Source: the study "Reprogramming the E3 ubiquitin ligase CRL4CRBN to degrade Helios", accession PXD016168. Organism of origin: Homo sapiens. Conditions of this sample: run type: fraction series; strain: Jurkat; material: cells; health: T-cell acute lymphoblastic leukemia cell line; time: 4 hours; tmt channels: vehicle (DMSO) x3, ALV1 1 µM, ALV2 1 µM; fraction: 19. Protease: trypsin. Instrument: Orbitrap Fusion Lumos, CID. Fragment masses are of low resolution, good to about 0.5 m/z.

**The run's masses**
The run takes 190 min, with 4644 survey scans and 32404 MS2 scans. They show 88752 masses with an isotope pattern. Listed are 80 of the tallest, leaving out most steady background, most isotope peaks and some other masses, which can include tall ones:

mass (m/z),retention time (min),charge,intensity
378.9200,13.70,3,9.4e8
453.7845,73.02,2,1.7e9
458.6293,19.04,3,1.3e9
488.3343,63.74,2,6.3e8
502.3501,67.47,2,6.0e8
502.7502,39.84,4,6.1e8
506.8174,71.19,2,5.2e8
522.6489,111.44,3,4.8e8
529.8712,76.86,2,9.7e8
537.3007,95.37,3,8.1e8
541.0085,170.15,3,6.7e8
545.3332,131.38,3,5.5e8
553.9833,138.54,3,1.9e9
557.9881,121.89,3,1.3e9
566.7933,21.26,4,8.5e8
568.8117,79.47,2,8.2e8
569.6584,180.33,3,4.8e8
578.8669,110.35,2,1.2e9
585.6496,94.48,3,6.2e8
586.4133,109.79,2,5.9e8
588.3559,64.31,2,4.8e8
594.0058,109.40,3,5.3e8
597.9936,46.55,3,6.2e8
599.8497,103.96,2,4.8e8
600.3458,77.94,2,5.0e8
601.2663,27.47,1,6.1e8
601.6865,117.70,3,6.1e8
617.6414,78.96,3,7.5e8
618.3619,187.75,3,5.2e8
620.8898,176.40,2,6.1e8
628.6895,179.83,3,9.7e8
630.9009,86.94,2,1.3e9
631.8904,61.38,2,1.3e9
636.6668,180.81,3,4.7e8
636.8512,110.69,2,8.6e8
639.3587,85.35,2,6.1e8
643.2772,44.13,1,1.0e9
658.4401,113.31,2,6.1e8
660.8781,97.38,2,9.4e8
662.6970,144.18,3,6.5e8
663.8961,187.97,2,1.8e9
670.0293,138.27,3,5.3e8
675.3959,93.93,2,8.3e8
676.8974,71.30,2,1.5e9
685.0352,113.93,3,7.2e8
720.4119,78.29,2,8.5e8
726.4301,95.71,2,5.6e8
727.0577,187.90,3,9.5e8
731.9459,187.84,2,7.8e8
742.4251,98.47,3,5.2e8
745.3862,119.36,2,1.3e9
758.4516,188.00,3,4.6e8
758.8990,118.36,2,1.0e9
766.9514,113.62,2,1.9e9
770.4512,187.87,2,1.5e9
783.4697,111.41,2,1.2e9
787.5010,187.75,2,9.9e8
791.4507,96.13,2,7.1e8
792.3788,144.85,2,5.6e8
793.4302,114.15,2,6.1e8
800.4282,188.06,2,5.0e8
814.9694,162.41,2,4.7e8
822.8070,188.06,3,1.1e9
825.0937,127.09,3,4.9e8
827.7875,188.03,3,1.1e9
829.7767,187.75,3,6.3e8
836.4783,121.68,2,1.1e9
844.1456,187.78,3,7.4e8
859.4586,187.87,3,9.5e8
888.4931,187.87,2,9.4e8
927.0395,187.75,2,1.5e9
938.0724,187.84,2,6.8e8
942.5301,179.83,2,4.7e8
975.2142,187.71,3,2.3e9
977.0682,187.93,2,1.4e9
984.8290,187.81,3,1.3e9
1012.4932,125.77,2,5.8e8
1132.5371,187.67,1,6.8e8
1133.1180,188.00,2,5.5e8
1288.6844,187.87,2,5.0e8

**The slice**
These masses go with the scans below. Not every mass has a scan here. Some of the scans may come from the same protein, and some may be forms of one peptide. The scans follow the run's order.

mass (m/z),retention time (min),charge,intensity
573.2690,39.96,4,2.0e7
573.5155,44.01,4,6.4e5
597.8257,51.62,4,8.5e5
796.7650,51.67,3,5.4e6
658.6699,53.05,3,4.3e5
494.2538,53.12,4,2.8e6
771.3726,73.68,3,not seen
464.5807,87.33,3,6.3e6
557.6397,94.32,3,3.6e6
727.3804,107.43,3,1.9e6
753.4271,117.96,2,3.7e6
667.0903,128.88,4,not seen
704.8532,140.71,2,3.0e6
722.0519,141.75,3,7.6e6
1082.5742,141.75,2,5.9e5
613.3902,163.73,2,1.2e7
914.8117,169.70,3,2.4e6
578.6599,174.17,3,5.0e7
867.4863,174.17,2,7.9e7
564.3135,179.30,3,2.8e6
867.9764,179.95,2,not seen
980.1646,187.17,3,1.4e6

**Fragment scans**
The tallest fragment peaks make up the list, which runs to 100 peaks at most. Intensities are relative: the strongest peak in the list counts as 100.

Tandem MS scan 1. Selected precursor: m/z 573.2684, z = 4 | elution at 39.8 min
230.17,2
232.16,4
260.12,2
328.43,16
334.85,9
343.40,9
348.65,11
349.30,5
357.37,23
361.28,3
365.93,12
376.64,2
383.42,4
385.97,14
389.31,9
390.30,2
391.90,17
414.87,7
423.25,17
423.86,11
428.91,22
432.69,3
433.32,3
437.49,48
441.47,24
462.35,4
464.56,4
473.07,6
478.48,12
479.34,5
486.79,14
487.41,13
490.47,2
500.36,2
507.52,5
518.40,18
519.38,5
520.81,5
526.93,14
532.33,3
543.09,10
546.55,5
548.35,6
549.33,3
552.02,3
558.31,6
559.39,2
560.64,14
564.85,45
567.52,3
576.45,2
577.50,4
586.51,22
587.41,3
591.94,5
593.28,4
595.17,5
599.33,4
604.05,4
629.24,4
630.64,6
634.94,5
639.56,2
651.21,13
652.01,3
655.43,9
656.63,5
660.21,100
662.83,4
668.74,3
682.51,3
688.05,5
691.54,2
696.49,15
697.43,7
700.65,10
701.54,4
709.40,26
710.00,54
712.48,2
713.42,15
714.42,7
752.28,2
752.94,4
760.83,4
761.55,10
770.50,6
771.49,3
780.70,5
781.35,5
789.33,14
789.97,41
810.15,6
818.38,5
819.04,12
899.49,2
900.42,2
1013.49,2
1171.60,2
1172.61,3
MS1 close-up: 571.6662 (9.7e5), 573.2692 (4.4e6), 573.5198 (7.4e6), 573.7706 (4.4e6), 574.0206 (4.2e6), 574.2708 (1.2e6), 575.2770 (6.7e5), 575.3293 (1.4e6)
First choice: (tmt)-MTNHC(cam)VFSANEDHETIR
Estimated confidence: 0.99
Other contenders: nothing close
From: eIF5-mimic protein 1 (BZW2, Q9Y6E2)
Annotation: 660.21 is y11(2+); 437.49 is b5(2+); 709.40 is y12(2+); 357.37 is b4(2+); 586.51 is y10(2+); 518.40 is y4; 328.43 is y5(2+); 696.49 is b10(2+); 713.42 is b4; 385.97 is y6(2+); 560.64 is b7(2+); 486.79 is b6(2+); 789.33 is y13(2+); 526.93 is y13(3+); 543.09 is y9(2+); 389.31 is y3; 655.43 is y5; 714.42 is b4 isotope; 770.50 is y6; 558.31 is b3-18; 548.35 is a3; 519.38 is y4 isotope; 818.38 is b12(2+); 462.35 is b2; 771.49 is y6 isotope; 361.28 is b1; 1013.49 is y8; 576.45 is b3; 1171.60 is y10; 899.49 is y7; 559.39 is b3-18 isotope; 390.30 is y3 isotope

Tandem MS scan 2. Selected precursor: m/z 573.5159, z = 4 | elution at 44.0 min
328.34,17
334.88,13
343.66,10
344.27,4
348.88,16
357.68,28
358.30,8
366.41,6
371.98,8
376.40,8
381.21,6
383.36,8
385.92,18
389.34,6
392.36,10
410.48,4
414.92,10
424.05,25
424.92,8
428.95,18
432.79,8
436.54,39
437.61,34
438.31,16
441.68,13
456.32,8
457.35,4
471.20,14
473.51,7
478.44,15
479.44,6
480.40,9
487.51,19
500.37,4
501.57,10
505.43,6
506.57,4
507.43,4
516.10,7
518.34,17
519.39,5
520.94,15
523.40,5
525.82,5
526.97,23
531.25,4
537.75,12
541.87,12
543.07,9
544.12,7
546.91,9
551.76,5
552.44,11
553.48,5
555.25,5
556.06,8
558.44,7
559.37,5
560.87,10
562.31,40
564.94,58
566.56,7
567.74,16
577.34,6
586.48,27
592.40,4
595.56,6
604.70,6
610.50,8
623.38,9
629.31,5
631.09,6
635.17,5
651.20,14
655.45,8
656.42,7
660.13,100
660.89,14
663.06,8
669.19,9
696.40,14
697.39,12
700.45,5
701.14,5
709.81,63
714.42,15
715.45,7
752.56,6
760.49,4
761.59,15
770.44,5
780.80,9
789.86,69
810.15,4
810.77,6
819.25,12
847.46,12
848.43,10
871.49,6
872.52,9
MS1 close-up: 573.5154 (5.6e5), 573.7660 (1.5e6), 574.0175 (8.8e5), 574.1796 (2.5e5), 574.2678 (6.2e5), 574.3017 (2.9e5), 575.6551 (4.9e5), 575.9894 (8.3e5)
Compared with scan 1, this peptide measures about 0.99 Da heavier. Recurring here: that scan's b7(2+), y3, y4, y5, y6, y10(2+), y11(2+) and y12(2+).
First choice: (tmt)-MTN(deam)HC(cam)VFSANEDHETIR
Estimated confidence: 0.95
Other contenders: nothing close
From: eIF5-mimic protein 1 (BZW2, Q9Y6E2)
Annotation: 660.13 is y11(2+); 709.81 is y12(2+); 357.68 is b4(2+); 586.48 is y10(2+); 518.34 is y4; 761.59 is b11(2+); 714.42 is b4; 560.87 is b7(2+); 655.45 is y5; 715.45 is b4 isotope; 389.34 is y3; 577.34 is b3; 519.39 is y4 isotope; 770.44 is y6

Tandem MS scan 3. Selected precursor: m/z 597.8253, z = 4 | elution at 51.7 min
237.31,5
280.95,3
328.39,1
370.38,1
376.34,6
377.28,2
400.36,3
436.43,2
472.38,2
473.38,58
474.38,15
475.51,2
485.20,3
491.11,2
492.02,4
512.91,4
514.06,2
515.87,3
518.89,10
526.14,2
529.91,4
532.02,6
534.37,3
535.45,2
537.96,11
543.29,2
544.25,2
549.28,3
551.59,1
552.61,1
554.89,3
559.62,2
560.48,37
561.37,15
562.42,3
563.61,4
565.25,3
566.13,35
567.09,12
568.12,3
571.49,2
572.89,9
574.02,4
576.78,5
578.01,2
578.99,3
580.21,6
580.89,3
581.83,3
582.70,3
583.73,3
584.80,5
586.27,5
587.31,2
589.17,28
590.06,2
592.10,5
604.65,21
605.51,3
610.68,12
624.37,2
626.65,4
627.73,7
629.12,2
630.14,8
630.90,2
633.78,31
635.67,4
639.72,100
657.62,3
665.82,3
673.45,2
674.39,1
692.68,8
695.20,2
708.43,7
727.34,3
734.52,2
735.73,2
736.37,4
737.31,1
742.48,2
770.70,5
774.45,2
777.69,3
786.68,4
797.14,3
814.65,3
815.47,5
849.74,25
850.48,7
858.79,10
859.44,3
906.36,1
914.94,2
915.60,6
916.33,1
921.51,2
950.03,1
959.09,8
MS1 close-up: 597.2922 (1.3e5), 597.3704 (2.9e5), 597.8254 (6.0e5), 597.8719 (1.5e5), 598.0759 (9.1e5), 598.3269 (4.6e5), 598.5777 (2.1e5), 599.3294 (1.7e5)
First choice: (tmt)-STPSHGSVSSLNSTGSLSPK(tmt)
Estimated confidence: 0.99
Other contenders: nothing close
From: Epidermal growth factor receptor substrate 15-like 1 (EPS15L1, Q9UBC2)
Annotation: 473.38 is y2; 560.48 is y3; 474.38 is y2 isotope; 561.37 is y3 isotope; 858.79 is b16(2+); 692.68 is b12(2+); 376.34 is y1; 377.28 is y1 isotope

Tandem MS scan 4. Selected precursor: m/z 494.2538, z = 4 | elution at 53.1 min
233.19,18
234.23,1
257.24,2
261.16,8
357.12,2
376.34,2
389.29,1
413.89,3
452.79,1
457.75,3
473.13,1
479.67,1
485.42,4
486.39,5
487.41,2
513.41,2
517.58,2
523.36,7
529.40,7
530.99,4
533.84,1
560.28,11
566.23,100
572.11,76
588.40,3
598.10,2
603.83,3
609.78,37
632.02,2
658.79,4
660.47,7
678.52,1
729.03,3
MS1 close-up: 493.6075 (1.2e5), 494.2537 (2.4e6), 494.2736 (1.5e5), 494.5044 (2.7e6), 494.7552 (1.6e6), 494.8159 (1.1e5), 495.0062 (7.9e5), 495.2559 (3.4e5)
First choice: FLQEHGSDSFLAEHK(tmt)
Estimated confidence: 0.99
Other contenders: nothing close
From: Peptidyl-prolyl cis-trans isomerase FKBP3 (FKBP3, Q00688)
Annotation: 572.11 is y13(3+); 609.78 is y14(3+); 233.19 is a2; 261.16 is b2; 660.47 is y10(2+); 530.99 is y7(2+); 588.40 is y8(2+); 413.89 is y5(2+); 457.75 is b8(2+); 729.03 is y11(2+); 376.34 is y1

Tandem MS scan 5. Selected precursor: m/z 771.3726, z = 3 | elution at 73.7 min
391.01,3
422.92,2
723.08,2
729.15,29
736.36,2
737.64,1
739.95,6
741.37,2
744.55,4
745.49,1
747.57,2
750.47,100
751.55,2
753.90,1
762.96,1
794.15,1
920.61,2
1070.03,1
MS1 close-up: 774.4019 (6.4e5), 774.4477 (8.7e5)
First choice: (tmt)-M(ox)VRPDNC(cam)PEELYQLM(ox)R
Estimated confidence: 0.90
Other contenders: nothing close
From: Tyrosine-protein kinase Lck (LCK, P06239)
Annotation: 729.15 is b10-17(2+) or b4; 422.92 is b5(2+)

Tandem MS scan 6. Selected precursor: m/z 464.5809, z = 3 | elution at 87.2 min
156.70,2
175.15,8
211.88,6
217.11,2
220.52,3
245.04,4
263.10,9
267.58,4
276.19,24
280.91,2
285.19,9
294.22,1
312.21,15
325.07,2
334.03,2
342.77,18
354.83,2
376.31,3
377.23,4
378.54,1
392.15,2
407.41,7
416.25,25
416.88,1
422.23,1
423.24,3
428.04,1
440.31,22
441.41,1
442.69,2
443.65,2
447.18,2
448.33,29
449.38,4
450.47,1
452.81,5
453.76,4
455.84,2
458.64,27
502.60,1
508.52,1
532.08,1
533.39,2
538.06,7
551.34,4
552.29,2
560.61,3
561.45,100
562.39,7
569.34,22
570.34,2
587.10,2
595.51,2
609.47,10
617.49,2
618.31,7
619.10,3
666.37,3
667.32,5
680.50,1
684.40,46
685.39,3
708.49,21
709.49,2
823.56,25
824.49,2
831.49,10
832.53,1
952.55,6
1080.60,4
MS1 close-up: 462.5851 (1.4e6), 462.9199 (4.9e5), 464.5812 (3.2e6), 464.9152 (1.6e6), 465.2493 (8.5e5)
First choice: (tmt)-FALFDEQHR
Estimated confidence: 0.99
Other contenders: nothing close
From: Transcription initiation factor TFIID subunit 1 (TAF1, P21675)
Annotation: 561.45 is b3; 684.40 is y5; 448.33 is b2; 458.64 is p-18(3+); 823.56 is b5; 416.25 is y6(2+); 276.19 is y4-18(2+); 440.31 is y3; 569.34 is y4; 708.49 is b4; 342.77 is y5(2+); 312.21 is y2; 831.49 is y6; 609.47 is b8(2+); 285.19 is y4(2+); 175.15 is y1; 562.39 is b3 isotope; 952.55 is b6; 667.32 is y5-17; 551.34 is y4-18; 1080.60 is b7; 377.23 is b1; 449.38 is b2 isotope; 666.37 is y5-18; 685.39 is y5 isotope; 423.24 is y3-17; 533.39 is a3; 709.49 is b4 isotope; 824.49 is b5 isotope; 570.34 is y4 isotope; 354.83 is b4(2+); 832.53 is y6 isotope; 441.41 is y3 isotope

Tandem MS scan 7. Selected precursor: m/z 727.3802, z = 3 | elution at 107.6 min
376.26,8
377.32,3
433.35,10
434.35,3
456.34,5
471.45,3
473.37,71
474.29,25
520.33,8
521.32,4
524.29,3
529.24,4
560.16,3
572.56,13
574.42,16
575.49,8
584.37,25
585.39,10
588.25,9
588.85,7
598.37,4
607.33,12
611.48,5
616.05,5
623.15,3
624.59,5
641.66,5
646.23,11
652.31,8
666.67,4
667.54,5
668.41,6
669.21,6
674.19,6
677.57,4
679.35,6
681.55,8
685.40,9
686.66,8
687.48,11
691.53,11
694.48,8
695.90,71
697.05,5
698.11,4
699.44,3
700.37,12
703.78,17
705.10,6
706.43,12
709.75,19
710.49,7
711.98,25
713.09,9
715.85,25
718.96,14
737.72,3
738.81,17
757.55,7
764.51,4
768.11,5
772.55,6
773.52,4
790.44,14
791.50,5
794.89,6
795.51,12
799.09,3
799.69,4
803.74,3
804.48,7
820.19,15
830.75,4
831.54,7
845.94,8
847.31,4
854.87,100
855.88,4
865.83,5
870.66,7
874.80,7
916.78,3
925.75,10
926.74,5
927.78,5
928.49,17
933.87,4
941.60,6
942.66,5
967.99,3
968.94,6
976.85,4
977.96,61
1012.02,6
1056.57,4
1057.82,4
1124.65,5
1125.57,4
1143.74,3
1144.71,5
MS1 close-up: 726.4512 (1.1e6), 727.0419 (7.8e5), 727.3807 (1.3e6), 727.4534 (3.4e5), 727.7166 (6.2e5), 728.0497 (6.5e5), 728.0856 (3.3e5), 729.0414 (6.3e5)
First choice: (tmt)-ILQPM(ox)LDSSC(cam)SETPK(tmt)
Estimated confidence: 0.99
Other contenders: nothing close
From: Homeobox protein PKNOX1 (PKNOX1, P55347)
Annotation: 854.87 is b13(2+); 473.37 is y2; 695.90 is b10(2+); 474.29 is y2 isotope; 584.37 is b3; 574.42 is y3; 790.44 is y5; 572.56 is b8(2+); 585.39 is b3 isotope; 685.40 is y4-18; 681.55 is b4; 575.49 is y3 isotope; 376.26 is y1; 941.60 is b6; 791.50 is y5 isotope; 1124.65 is y8; 1125.57 is y8 isotope; 1056.57 is b7; 1143.74 is b8

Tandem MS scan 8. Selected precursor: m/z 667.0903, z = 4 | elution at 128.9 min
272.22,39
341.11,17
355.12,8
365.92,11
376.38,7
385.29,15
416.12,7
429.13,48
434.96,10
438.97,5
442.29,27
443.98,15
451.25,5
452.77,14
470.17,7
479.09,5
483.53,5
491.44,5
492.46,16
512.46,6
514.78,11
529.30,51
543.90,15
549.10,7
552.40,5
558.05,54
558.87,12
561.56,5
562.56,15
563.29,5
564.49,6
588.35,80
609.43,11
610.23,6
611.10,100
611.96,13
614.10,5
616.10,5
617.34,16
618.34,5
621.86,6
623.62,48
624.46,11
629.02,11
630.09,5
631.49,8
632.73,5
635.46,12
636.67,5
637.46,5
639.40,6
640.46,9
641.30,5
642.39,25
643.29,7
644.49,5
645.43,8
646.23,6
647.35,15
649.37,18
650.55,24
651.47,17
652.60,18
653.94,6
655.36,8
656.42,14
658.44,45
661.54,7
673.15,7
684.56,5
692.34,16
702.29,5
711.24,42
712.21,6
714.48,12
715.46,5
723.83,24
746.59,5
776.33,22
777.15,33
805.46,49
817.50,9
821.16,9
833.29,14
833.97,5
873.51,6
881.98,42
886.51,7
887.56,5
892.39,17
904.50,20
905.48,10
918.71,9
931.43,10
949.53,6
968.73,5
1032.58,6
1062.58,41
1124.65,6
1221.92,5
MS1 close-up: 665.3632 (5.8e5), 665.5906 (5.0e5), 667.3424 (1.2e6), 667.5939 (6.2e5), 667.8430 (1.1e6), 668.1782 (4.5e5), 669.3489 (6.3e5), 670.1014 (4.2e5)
First choice: (tmt)-FHDTSSPLMVTPPSAEAHWAVR
Estimated confidence: 0.99
Other contenders: nothing close
From: Epidermal growth factor receptor substrate 15-like 1 (EPS15L1, Q9UBC2)
Annotation: 611.10 is y11(2+); 588.35 is y16(3+); 558.05 is b8(2+); 623.62 is b9(2+); 711.24 is y13(2+); 723.83 is b11(2+); 776.33 is y14(2+); 904.50 is b6; 617.34 is y17(3+); 562.56 is y10(2+); 833.29 is y15(2+); 452.77 is b6(2+); 714.48 is b11-18(2+); 365.92 is b4(2+); 905.48 is b6 isotope; 434.96 is y7(2+); 817.50 is b5; 886.51 is b6-18; 661.54 is y12(2+); 968.73 is y18(2+); 887.56 is b6-18 isotope

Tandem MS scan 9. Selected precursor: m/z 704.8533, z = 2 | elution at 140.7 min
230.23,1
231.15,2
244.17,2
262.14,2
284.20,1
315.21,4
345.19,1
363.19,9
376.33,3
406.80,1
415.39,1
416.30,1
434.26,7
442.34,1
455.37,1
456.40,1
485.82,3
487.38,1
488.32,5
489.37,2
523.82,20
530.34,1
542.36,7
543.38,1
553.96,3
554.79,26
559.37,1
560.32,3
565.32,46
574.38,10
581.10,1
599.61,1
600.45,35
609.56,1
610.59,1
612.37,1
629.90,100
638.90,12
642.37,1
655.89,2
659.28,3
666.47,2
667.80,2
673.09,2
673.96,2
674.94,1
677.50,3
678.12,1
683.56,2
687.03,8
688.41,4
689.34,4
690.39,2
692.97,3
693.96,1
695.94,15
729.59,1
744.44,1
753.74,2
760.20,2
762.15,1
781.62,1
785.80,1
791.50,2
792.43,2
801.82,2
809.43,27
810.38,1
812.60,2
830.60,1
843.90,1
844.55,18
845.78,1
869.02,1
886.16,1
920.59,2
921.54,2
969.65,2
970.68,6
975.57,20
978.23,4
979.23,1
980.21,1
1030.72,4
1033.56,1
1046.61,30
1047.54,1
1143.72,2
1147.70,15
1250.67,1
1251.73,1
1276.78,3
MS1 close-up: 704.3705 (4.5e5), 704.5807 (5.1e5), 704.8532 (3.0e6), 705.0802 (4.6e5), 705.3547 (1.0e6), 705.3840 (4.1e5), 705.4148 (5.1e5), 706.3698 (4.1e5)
First choice: (tmt)-QELPFMATEN
Estimated confidence: 0.99
Other contenders: nothing close
From: Adenylosuccinate lyase (ADSL, P30566)
Annotation: 565.32 is y5; 600.45 is b3; 1046.61 is b7; 809.43 is y7; 975.57 is b6; 844.55 is b5; 695.94 is p-18(2+); 1147.70 is b8; 363.19 is y3; 434.26 is y4; 1276.78 is b9; 791.50 is y7-18; 244.17 is y2-18; 262.14 is y2; 810.38 is y7 isotope; 1047.54 is b7 isotope

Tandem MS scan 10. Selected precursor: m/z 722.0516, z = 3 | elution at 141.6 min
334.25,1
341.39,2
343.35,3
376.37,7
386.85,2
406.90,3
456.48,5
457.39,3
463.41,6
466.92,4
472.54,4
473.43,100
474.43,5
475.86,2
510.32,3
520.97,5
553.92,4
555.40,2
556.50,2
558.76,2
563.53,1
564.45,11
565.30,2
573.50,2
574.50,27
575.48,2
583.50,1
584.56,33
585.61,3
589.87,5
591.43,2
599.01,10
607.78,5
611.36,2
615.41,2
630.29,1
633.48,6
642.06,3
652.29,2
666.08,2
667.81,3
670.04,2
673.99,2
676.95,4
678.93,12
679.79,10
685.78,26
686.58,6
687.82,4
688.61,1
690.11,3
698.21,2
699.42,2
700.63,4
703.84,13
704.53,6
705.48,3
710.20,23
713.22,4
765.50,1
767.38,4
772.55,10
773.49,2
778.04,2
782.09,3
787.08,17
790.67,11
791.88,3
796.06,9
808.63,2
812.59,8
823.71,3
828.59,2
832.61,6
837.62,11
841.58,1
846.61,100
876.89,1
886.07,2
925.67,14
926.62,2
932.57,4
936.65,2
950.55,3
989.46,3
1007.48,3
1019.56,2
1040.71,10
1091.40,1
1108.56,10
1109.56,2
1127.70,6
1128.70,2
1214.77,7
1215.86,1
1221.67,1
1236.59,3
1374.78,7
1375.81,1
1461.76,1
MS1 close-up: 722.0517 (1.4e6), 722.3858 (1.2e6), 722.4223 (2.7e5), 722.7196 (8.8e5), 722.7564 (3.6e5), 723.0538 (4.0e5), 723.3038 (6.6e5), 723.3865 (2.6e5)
Against scan 7, the neutral mass is about 15.99 Da lighter. Shared peaks include scan 7's b3, y1, y2, y3 and y5. Shifted by that mass, divided by the ion's charge: that scan's b6 to 925.67, b7 to 1040.71, b8 to 1127.70, b8(2+) to 564.45, b13(2+) to 846.61.
First choice: (tmt)-ILQPMLDSSC(cam)SETPK(tmt)
Estimated confidence: 0.99
Other contenders: nothing close
From: Homeobox protein PKNOX1 (PKNOX1, P55347)
Annotation: 846.61 is b13(2+); 473.43 is y2; 584.56 is b3; 574.50 is y3; 787.08 is b12-18(2+); 925.67 is b6; 678.93 is b10-18(2+); 564.45 is b8(2+); 790.67 is y5; 837.62 is b13-18(2+); 599.01 is b9-18(2+); 772.55 is y5-18; 1040.71 is b7; 796.06 is b12(2+); 812.59 is b5; 376.37 is y1; 1214.77 is b9; 1374.78 is b10; 1127.70 is b8; 474.43 is y2 isotope; 456.48 is b2; 520.97 is b7(2+); 676.95 is y10(2+); 932.57 is y6-18; 343.35 is b1; 950.55 is y6; 585.61 is b3 isotope; 886.07 is b14-18(2+); 575.48 is y3 isotope; 926.62 is b6 isotope; 1128.70 is b8 isotope; 1215.86 is b9 isotope; 1375.81 is b10 isotope

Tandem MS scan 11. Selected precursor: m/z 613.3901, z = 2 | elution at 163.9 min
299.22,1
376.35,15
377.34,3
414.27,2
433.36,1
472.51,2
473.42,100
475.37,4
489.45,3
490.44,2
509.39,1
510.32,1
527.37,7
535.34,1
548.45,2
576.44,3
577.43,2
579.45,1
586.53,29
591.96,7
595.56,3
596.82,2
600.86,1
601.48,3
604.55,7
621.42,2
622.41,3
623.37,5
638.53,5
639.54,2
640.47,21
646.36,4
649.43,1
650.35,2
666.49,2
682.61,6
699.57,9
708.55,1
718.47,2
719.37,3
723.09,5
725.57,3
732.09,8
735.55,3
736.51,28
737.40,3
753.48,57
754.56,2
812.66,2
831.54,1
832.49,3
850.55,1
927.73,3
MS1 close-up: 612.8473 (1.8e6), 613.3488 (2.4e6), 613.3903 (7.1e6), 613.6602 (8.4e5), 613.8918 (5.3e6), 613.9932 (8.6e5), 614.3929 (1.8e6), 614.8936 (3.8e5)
First choice: NALDLLLPK(tmt)
Estimated confidence: 0.99
Other contenders: nothing close
From: Adenylosuccinate lyase (ADSL, P30566)
Annotation: 473.42 is y2; 753.48 is b7; 586.53 is y3; 736.51 is b7-17; 640.47 is b6; 376.35 is y1; 699.57 is y4; 527.37 is b5; 604.55 is p-18(2+); 682.61 is y4-17; 623.37 is b6-17; 377.34 is y1 isotope; 622.41 is b6-18; 927.73 is y6; 832.49 is b8-18; 737.40 is b7-17 isotope; 735.55 is b7-18; 725.57 is a7; 812.66 is y5; 414.27 is b4; 754.56 is b7 isotope; 850.55 is b8

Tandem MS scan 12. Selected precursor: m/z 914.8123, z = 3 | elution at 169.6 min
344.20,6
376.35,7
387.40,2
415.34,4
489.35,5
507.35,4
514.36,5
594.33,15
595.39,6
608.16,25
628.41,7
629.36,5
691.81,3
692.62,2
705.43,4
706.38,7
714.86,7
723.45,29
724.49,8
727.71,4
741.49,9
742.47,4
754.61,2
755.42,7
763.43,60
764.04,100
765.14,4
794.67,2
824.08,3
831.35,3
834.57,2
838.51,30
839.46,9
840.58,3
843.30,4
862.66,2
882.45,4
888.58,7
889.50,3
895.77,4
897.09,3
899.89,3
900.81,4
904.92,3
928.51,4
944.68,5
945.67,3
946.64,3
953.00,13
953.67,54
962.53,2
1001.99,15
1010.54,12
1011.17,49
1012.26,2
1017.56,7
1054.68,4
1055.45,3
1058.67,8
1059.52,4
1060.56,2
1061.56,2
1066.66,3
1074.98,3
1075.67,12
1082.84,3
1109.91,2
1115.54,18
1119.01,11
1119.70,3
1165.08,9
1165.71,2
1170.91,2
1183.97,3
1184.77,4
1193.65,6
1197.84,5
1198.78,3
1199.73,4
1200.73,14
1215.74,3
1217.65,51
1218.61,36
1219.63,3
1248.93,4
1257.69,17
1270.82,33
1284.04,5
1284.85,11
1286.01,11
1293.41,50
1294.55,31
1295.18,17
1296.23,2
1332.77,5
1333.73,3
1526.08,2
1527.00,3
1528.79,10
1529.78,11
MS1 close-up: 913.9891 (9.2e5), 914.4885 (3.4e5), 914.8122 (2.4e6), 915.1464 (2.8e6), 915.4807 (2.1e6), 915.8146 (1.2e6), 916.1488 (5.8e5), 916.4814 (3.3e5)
First choice: (tmt)-NAVNIFGLRPVDYTDDESMK(tmt)
Estimated confidence: 0.99
Other contenders: nothing close
From: BRCA1-associated RING domain protein 1 (BARD1, Q99728)
Annotation: 763.43 is b12(2+); 1217.65 is y8; 1218.61 is y8 isotope; 838.51 is y5; 723.45 is y4; 608.16 is b9(2+); 1115.54 is y17(2+); 594.33 is y3; 953.00 is b15(2+); 1010.54 is b16(2+); 1529.78 is y11 isotope; 1119.01 is b18(2+); 1528.79 is y11; 741.49 is b5; 839.46 is y5 isotope; 1165.08 is y18(2+); 1058.67 is b8; 628.41 is b4; 376.35 is y1; 888.58 is b6; 595.39 is y3 isotope; 344.20 is b1; 1332.77 is y9; 514.36 is b3; 415.34 is b2; 742.47 is b5 isotope; 1054.68 is y7; 1059.52 is b8 isotope; 507.35 is y2; 1333.73 is y9 isotope; 889.50 is b6 isotope; 387.40 is a2

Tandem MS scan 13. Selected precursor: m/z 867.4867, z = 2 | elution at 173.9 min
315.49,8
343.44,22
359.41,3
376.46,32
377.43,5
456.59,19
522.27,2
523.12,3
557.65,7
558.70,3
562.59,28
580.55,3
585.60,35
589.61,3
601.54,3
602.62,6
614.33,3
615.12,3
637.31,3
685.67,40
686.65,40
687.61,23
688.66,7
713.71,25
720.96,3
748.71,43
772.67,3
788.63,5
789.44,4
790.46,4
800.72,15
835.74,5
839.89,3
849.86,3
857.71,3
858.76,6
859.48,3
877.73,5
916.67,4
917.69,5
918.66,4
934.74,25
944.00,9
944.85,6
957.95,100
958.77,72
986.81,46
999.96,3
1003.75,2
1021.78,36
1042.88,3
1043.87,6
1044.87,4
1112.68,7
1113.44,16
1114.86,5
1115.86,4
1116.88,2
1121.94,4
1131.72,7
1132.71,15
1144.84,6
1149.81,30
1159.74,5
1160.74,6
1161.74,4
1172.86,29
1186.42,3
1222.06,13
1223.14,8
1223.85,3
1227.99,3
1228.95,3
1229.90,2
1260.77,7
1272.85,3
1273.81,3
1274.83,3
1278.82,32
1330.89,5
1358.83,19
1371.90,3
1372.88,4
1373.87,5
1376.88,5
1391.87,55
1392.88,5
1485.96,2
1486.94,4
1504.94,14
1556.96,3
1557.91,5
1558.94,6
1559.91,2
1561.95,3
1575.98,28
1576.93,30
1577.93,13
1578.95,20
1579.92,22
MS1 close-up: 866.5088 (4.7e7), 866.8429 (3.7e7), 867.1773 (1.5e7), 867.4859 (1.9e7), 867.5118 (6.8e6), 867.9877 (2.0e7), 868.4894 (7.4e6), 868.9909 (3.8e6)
First choice: (tmt)-ILEQSGEWWK(tmt)
Estimated confidence: 0.99
Other contenders: nothing close
From: Tyrosine-protein kinase Lck (LCK, P06239)
Annotation: 1391.87 is y9; 986.81 is b7; 748.71 is y3; 685.67 is a4; 1021.78 is y6; 585.60 is b3; 376.46 is y1; 1278.82 is y8; 1149.81 is y7; 1172.86 is b8; 562.59 is y2; 934.74 is y5; 713.71 is b4; 343.44 is b1; 456.59 is b2; 1358.83 is b9; 1132.71 is y7-17; 800.72 is b5; 315.49 is a1; 1260.77 is y8-18; 557.65 is a3; 1131.72 is y7-18; 1144.84 is a8; 1373.87 is y9-18; 377.43 is y1 isotope; 1392.88 is y9 isotope; 877.73 is y4; 917.69 is y5-17; 1330.89 is a9; 916.67 is y5-18; 772.67 is a5; 857.71 is b6; 1003.75 is y6-18

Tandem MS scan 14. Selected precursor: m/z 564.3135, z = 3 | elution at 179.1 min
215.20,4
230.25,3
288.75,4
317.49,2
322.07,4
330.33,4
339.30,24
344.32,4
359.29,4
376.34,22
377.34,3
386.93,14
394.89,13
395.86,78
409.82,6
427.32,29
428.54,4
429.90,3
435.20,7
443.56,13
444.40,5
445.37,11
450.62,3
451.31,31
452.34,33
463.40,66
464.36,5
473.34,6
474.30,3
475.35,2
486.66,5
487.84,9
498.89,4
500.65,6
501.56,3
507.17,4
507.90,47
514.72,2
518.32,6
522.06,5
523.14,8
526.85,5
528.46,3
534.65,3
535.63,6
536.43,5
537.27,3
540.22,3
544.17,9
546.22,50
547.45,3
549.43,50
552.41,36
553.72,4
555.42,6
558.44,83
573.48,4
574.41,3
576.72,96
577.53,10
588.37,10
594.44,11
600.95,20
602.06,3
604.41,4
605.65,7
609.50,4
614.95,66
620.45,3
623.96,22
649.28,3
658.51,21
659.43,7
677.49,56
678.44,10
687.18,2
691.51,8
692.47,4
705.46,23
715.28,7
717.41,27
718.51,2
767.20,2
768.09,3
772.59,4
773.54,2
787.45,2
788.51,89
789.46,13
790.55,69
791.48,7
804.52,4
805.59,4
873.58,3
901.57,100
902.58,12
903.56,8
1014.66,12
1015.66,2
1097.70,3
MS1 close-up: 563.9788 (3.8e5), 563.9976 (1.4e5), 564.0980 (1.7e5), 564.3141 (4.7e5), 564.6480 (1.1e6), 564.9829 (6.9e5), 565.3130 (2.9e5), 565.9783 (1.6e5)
First choice: no confident match

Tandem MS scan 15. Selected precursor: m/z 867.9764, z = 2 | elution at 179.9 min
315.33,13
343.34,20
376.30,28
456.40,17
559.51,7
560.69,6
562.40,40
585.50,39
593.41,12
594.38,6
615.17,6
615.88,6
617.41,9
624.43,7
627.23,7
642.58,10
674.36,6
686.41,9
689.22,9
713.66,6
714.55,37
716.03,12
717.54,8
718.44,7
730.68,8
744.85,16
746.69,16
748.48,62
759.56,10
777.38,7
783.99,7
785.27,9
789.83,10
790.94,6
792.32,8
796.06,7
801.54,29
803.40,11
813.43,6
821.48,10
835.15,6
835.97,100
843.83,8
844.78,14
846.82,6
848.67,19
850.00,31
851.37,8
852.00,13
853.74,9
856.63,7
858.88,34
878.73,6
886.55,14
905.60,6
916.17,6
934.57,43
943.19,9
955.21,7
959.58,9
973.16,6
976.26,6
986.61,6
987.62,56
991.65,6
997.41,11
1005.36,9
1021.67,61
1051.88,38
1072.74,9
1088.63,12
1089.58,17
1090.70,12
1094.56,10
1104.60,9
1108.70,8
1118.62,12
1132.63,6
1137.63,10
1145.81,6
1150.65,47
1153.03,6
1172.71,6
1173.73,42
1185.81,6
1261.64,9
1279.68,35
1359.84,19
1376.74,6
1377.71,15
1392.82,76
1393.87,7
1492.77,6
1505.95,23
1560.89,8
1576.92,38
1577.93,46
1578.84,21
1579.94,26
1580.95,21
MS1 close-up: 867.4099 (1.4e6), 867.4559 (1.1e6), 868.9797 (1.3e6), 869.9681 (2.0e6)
Relative to scan 13, the neutral mass is about 0.98 Da heavier. The peaks in common include that scan's b1, b2, b3, y1, y2, y3, y5 and y6.
First choice: (tmt)-ILEQ(deam)SGEWWK(tmt)
Estimated confidence: 0.99
Other contenders: nothing close
From: Tyrosine-protein kinase Lck (LCK, P06239)
Annotation: 1392.82 is y9; 748.48 is y3; 1021.67 is y6; 987.62 is b7; 1150.65 is y7; 934.57 is y5; 1173.73 is b8; 562.40 is y2; 585.50 is b3; 714.55 is b4; 1279.68 is y8; 858.88 is p-18(2+); 801.54 is b5; 376.30 is y1; 343.34 is b1; 1359.84 is b9; 456.40 is b2; 315.33 is a1; 959.58 is a7; 686.41 is a4; 1393.87 is y9 isotope; 1132.63 is y7-18

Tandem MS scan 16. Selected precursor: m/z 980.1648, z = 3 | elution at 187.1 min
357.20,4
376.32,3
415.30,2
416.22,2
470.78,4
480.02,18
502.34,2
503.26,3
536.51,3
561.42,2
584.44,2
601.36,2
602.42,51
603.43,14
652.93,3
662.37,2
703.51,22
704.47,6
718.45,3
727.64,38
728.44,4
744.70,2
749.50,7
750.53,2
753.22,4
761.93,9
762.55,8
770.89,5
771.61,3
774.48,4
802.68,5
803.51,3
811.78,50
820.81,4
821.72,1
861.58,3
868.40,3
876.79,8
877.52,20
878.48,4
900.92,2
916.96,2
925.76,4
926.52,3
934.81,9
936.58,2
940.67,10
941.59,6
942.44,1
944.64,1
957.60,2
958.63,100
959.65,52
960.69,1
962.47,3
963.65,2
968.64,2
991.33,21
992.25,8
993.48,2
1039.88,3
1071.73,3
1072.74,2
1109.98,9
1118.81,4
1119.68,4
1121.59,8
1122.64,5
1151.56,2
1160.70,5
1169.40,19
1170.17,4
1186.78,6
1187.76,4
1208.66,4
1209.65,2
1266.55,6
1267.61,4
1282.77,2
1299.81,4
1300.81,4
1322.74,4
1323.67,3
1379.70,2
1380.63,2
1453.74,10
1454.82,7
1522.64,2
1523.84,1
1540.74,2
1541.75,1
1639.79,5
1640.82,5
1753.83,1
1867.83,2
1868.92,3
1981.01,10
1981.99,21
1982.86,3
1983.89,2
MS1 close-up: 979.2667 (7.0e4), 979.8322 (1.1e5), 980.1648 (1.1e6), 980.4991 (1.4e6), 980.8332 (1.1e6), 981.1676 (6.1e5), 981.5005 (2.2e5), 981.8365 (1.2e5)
First choice: (tmt)-DASVFQDESNMSVLDIPSATPEK(tmt)
Estimated confidence: 0.99
Other contenders: nothing close
From: Transcription initiation factor TFIID subunit 1 (TAF1, P21675)
Annotation: 958.63 is y7; 959.65 is y7 isotope; 602.42 is y3 or b4; 811.78 is b13-18(2+); 727.64 is b11(2+); 703.51 is y4; 991.33 is b16(2+); 877.52 is b6; 1169.40 is y19(2+) or b20(2+); 480.02 is y7(2+); 1981.01 is b16; 940.67 is y7-18; 1453.74 is b11; 761.93 is b12-18(2+); 1109.98 is b19-18(2+) or b19-17(2+); 934.81 is b15(2+); 876.79 is b14(2+); 1121.59 is b8; 749.50 is b5; 1454.82 is b11 isotope; 1186.78 is y9; 704.47 is y4 isotope; 1640.82 is b13 isotope; 1122.64 is b8 isotope; 1639.79 is b13; 770.89 is b12(2+); 1299.81 is y10; 1187.76 is y9 isotope; 878.48 is b6 isotope; 1322.74 is b10; 1118.81 is b19(2+); 1300.81 is y10 isotope; 1208.66 is b9; 774.48 is y5; 1071.73 is y8; 861.58 is y6; 718.45 is b11-18(2+); 376.32 is y1; 1323.67 is b10 isotope; 503.26 is b3; 536.51 is y8(2+); 1072.74 is y8 isotope; 750.53 is b5 isotope; 1540.74 is b12; 1541.75 is b12 isotope

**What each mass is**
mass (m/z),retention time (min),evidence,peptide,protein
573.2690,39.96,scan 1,(tmt)-MTNHC(cam)VFSANEDHETIR,BZW2
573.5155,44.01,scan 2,(tmt)-MTN(deam)HC(cam)VFSANEDHETIR,BZW2
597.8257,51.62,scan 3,(tmt)-STPSHGSVSSLNSTGSLSPK(tmt),EPS15L1
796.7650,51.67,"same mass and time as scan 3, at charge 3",(tmt)-STPSHGSVSSLNSTGSLSPK(tmt),EPS15L1
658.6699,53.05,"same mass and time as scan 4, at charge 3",FLQEHGSDSFLAEHK(tmt),FKBP3
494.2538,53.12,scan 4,FLQEHGSDSFLAEHK(tmt),FKBP3
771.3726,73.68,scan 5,(tmt)-M(ox)VRPDNC(cam)PEELYQLM(ox)R,LCK
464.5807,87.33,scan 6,(tmt)-FALFDEQHR,TAF1
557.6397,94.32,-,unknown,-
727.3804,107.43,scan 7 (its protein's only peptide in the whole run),(tmt)-ILQPM(ox)LDSSC(cam)SETPK(tmt),PKNOX1 (rests on one peptide)
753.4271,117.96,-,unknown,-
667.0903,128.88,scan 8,(tmt)-FHDTSSPLMVTPPSAEAHWAVR,EPS15L1
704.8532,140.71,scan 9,(tmt)-QELPFMATEN,ADSL
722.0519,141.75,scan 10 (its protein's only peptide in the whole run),(tmt)-ILQPMLDSSC(cam)SETPK(tmt),PKNOX1 (rests on one peptide)
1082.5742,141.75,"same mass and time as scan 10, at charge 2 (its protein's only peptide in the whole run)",(tmt)-ILQPMLDSSC(cam)SETPK(tmt),PKNOX1 (rests on one peptide)
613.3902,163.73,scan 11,NALDLLLPK(tmt),ADSL
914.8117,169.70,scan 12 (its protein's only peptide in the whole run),(tmt)-NAVNIFGLRPVDYTDDESMK(tmt),BARD1 (rests on one peptide)
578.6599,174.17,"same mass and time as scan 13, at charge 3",(tmt)-ILEQSGEWWK(tmt),LCK
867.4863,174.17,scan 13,(tmt)-ILEQSGEWWK(tmt),LCK
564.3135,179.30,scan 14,unknown,-
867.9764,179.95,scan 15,(tmt)-ILEQ(deam)SGEWWK(tmt),LCK
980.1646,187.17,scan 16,(tmt)-DASVFQDESNMSVLDIPSATPEK(tmt),TAF1

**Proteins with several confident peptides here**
- Scans 3 and 8: 2 peptides of Epidermal growth factor receptor substrate 15-like 1 (EPS15L1, Q9UBC2). These scans cover residues 103-124 and 238-257 of its 864 residues.
- Scans 5, 13 and 15: 2 peptides of Tyrosine-protein kinase Lck (LCK, P06239). These scans cover residues 90-99 and 459-474 of its 509 residues.
- Scans 6 and 16: 2 peptides of Transcription initiation factor TFIID subunit 1 (TAF1, P21675). These scans cover residues 1230-1238 and 1682-1704 of its 1893 residues.
- Scans 9 and 11: 2 peptides of Adenylosuccinate lyase (ADSL, P30566). These scans cover residues 126-134 and 375-384 of its 484 residues.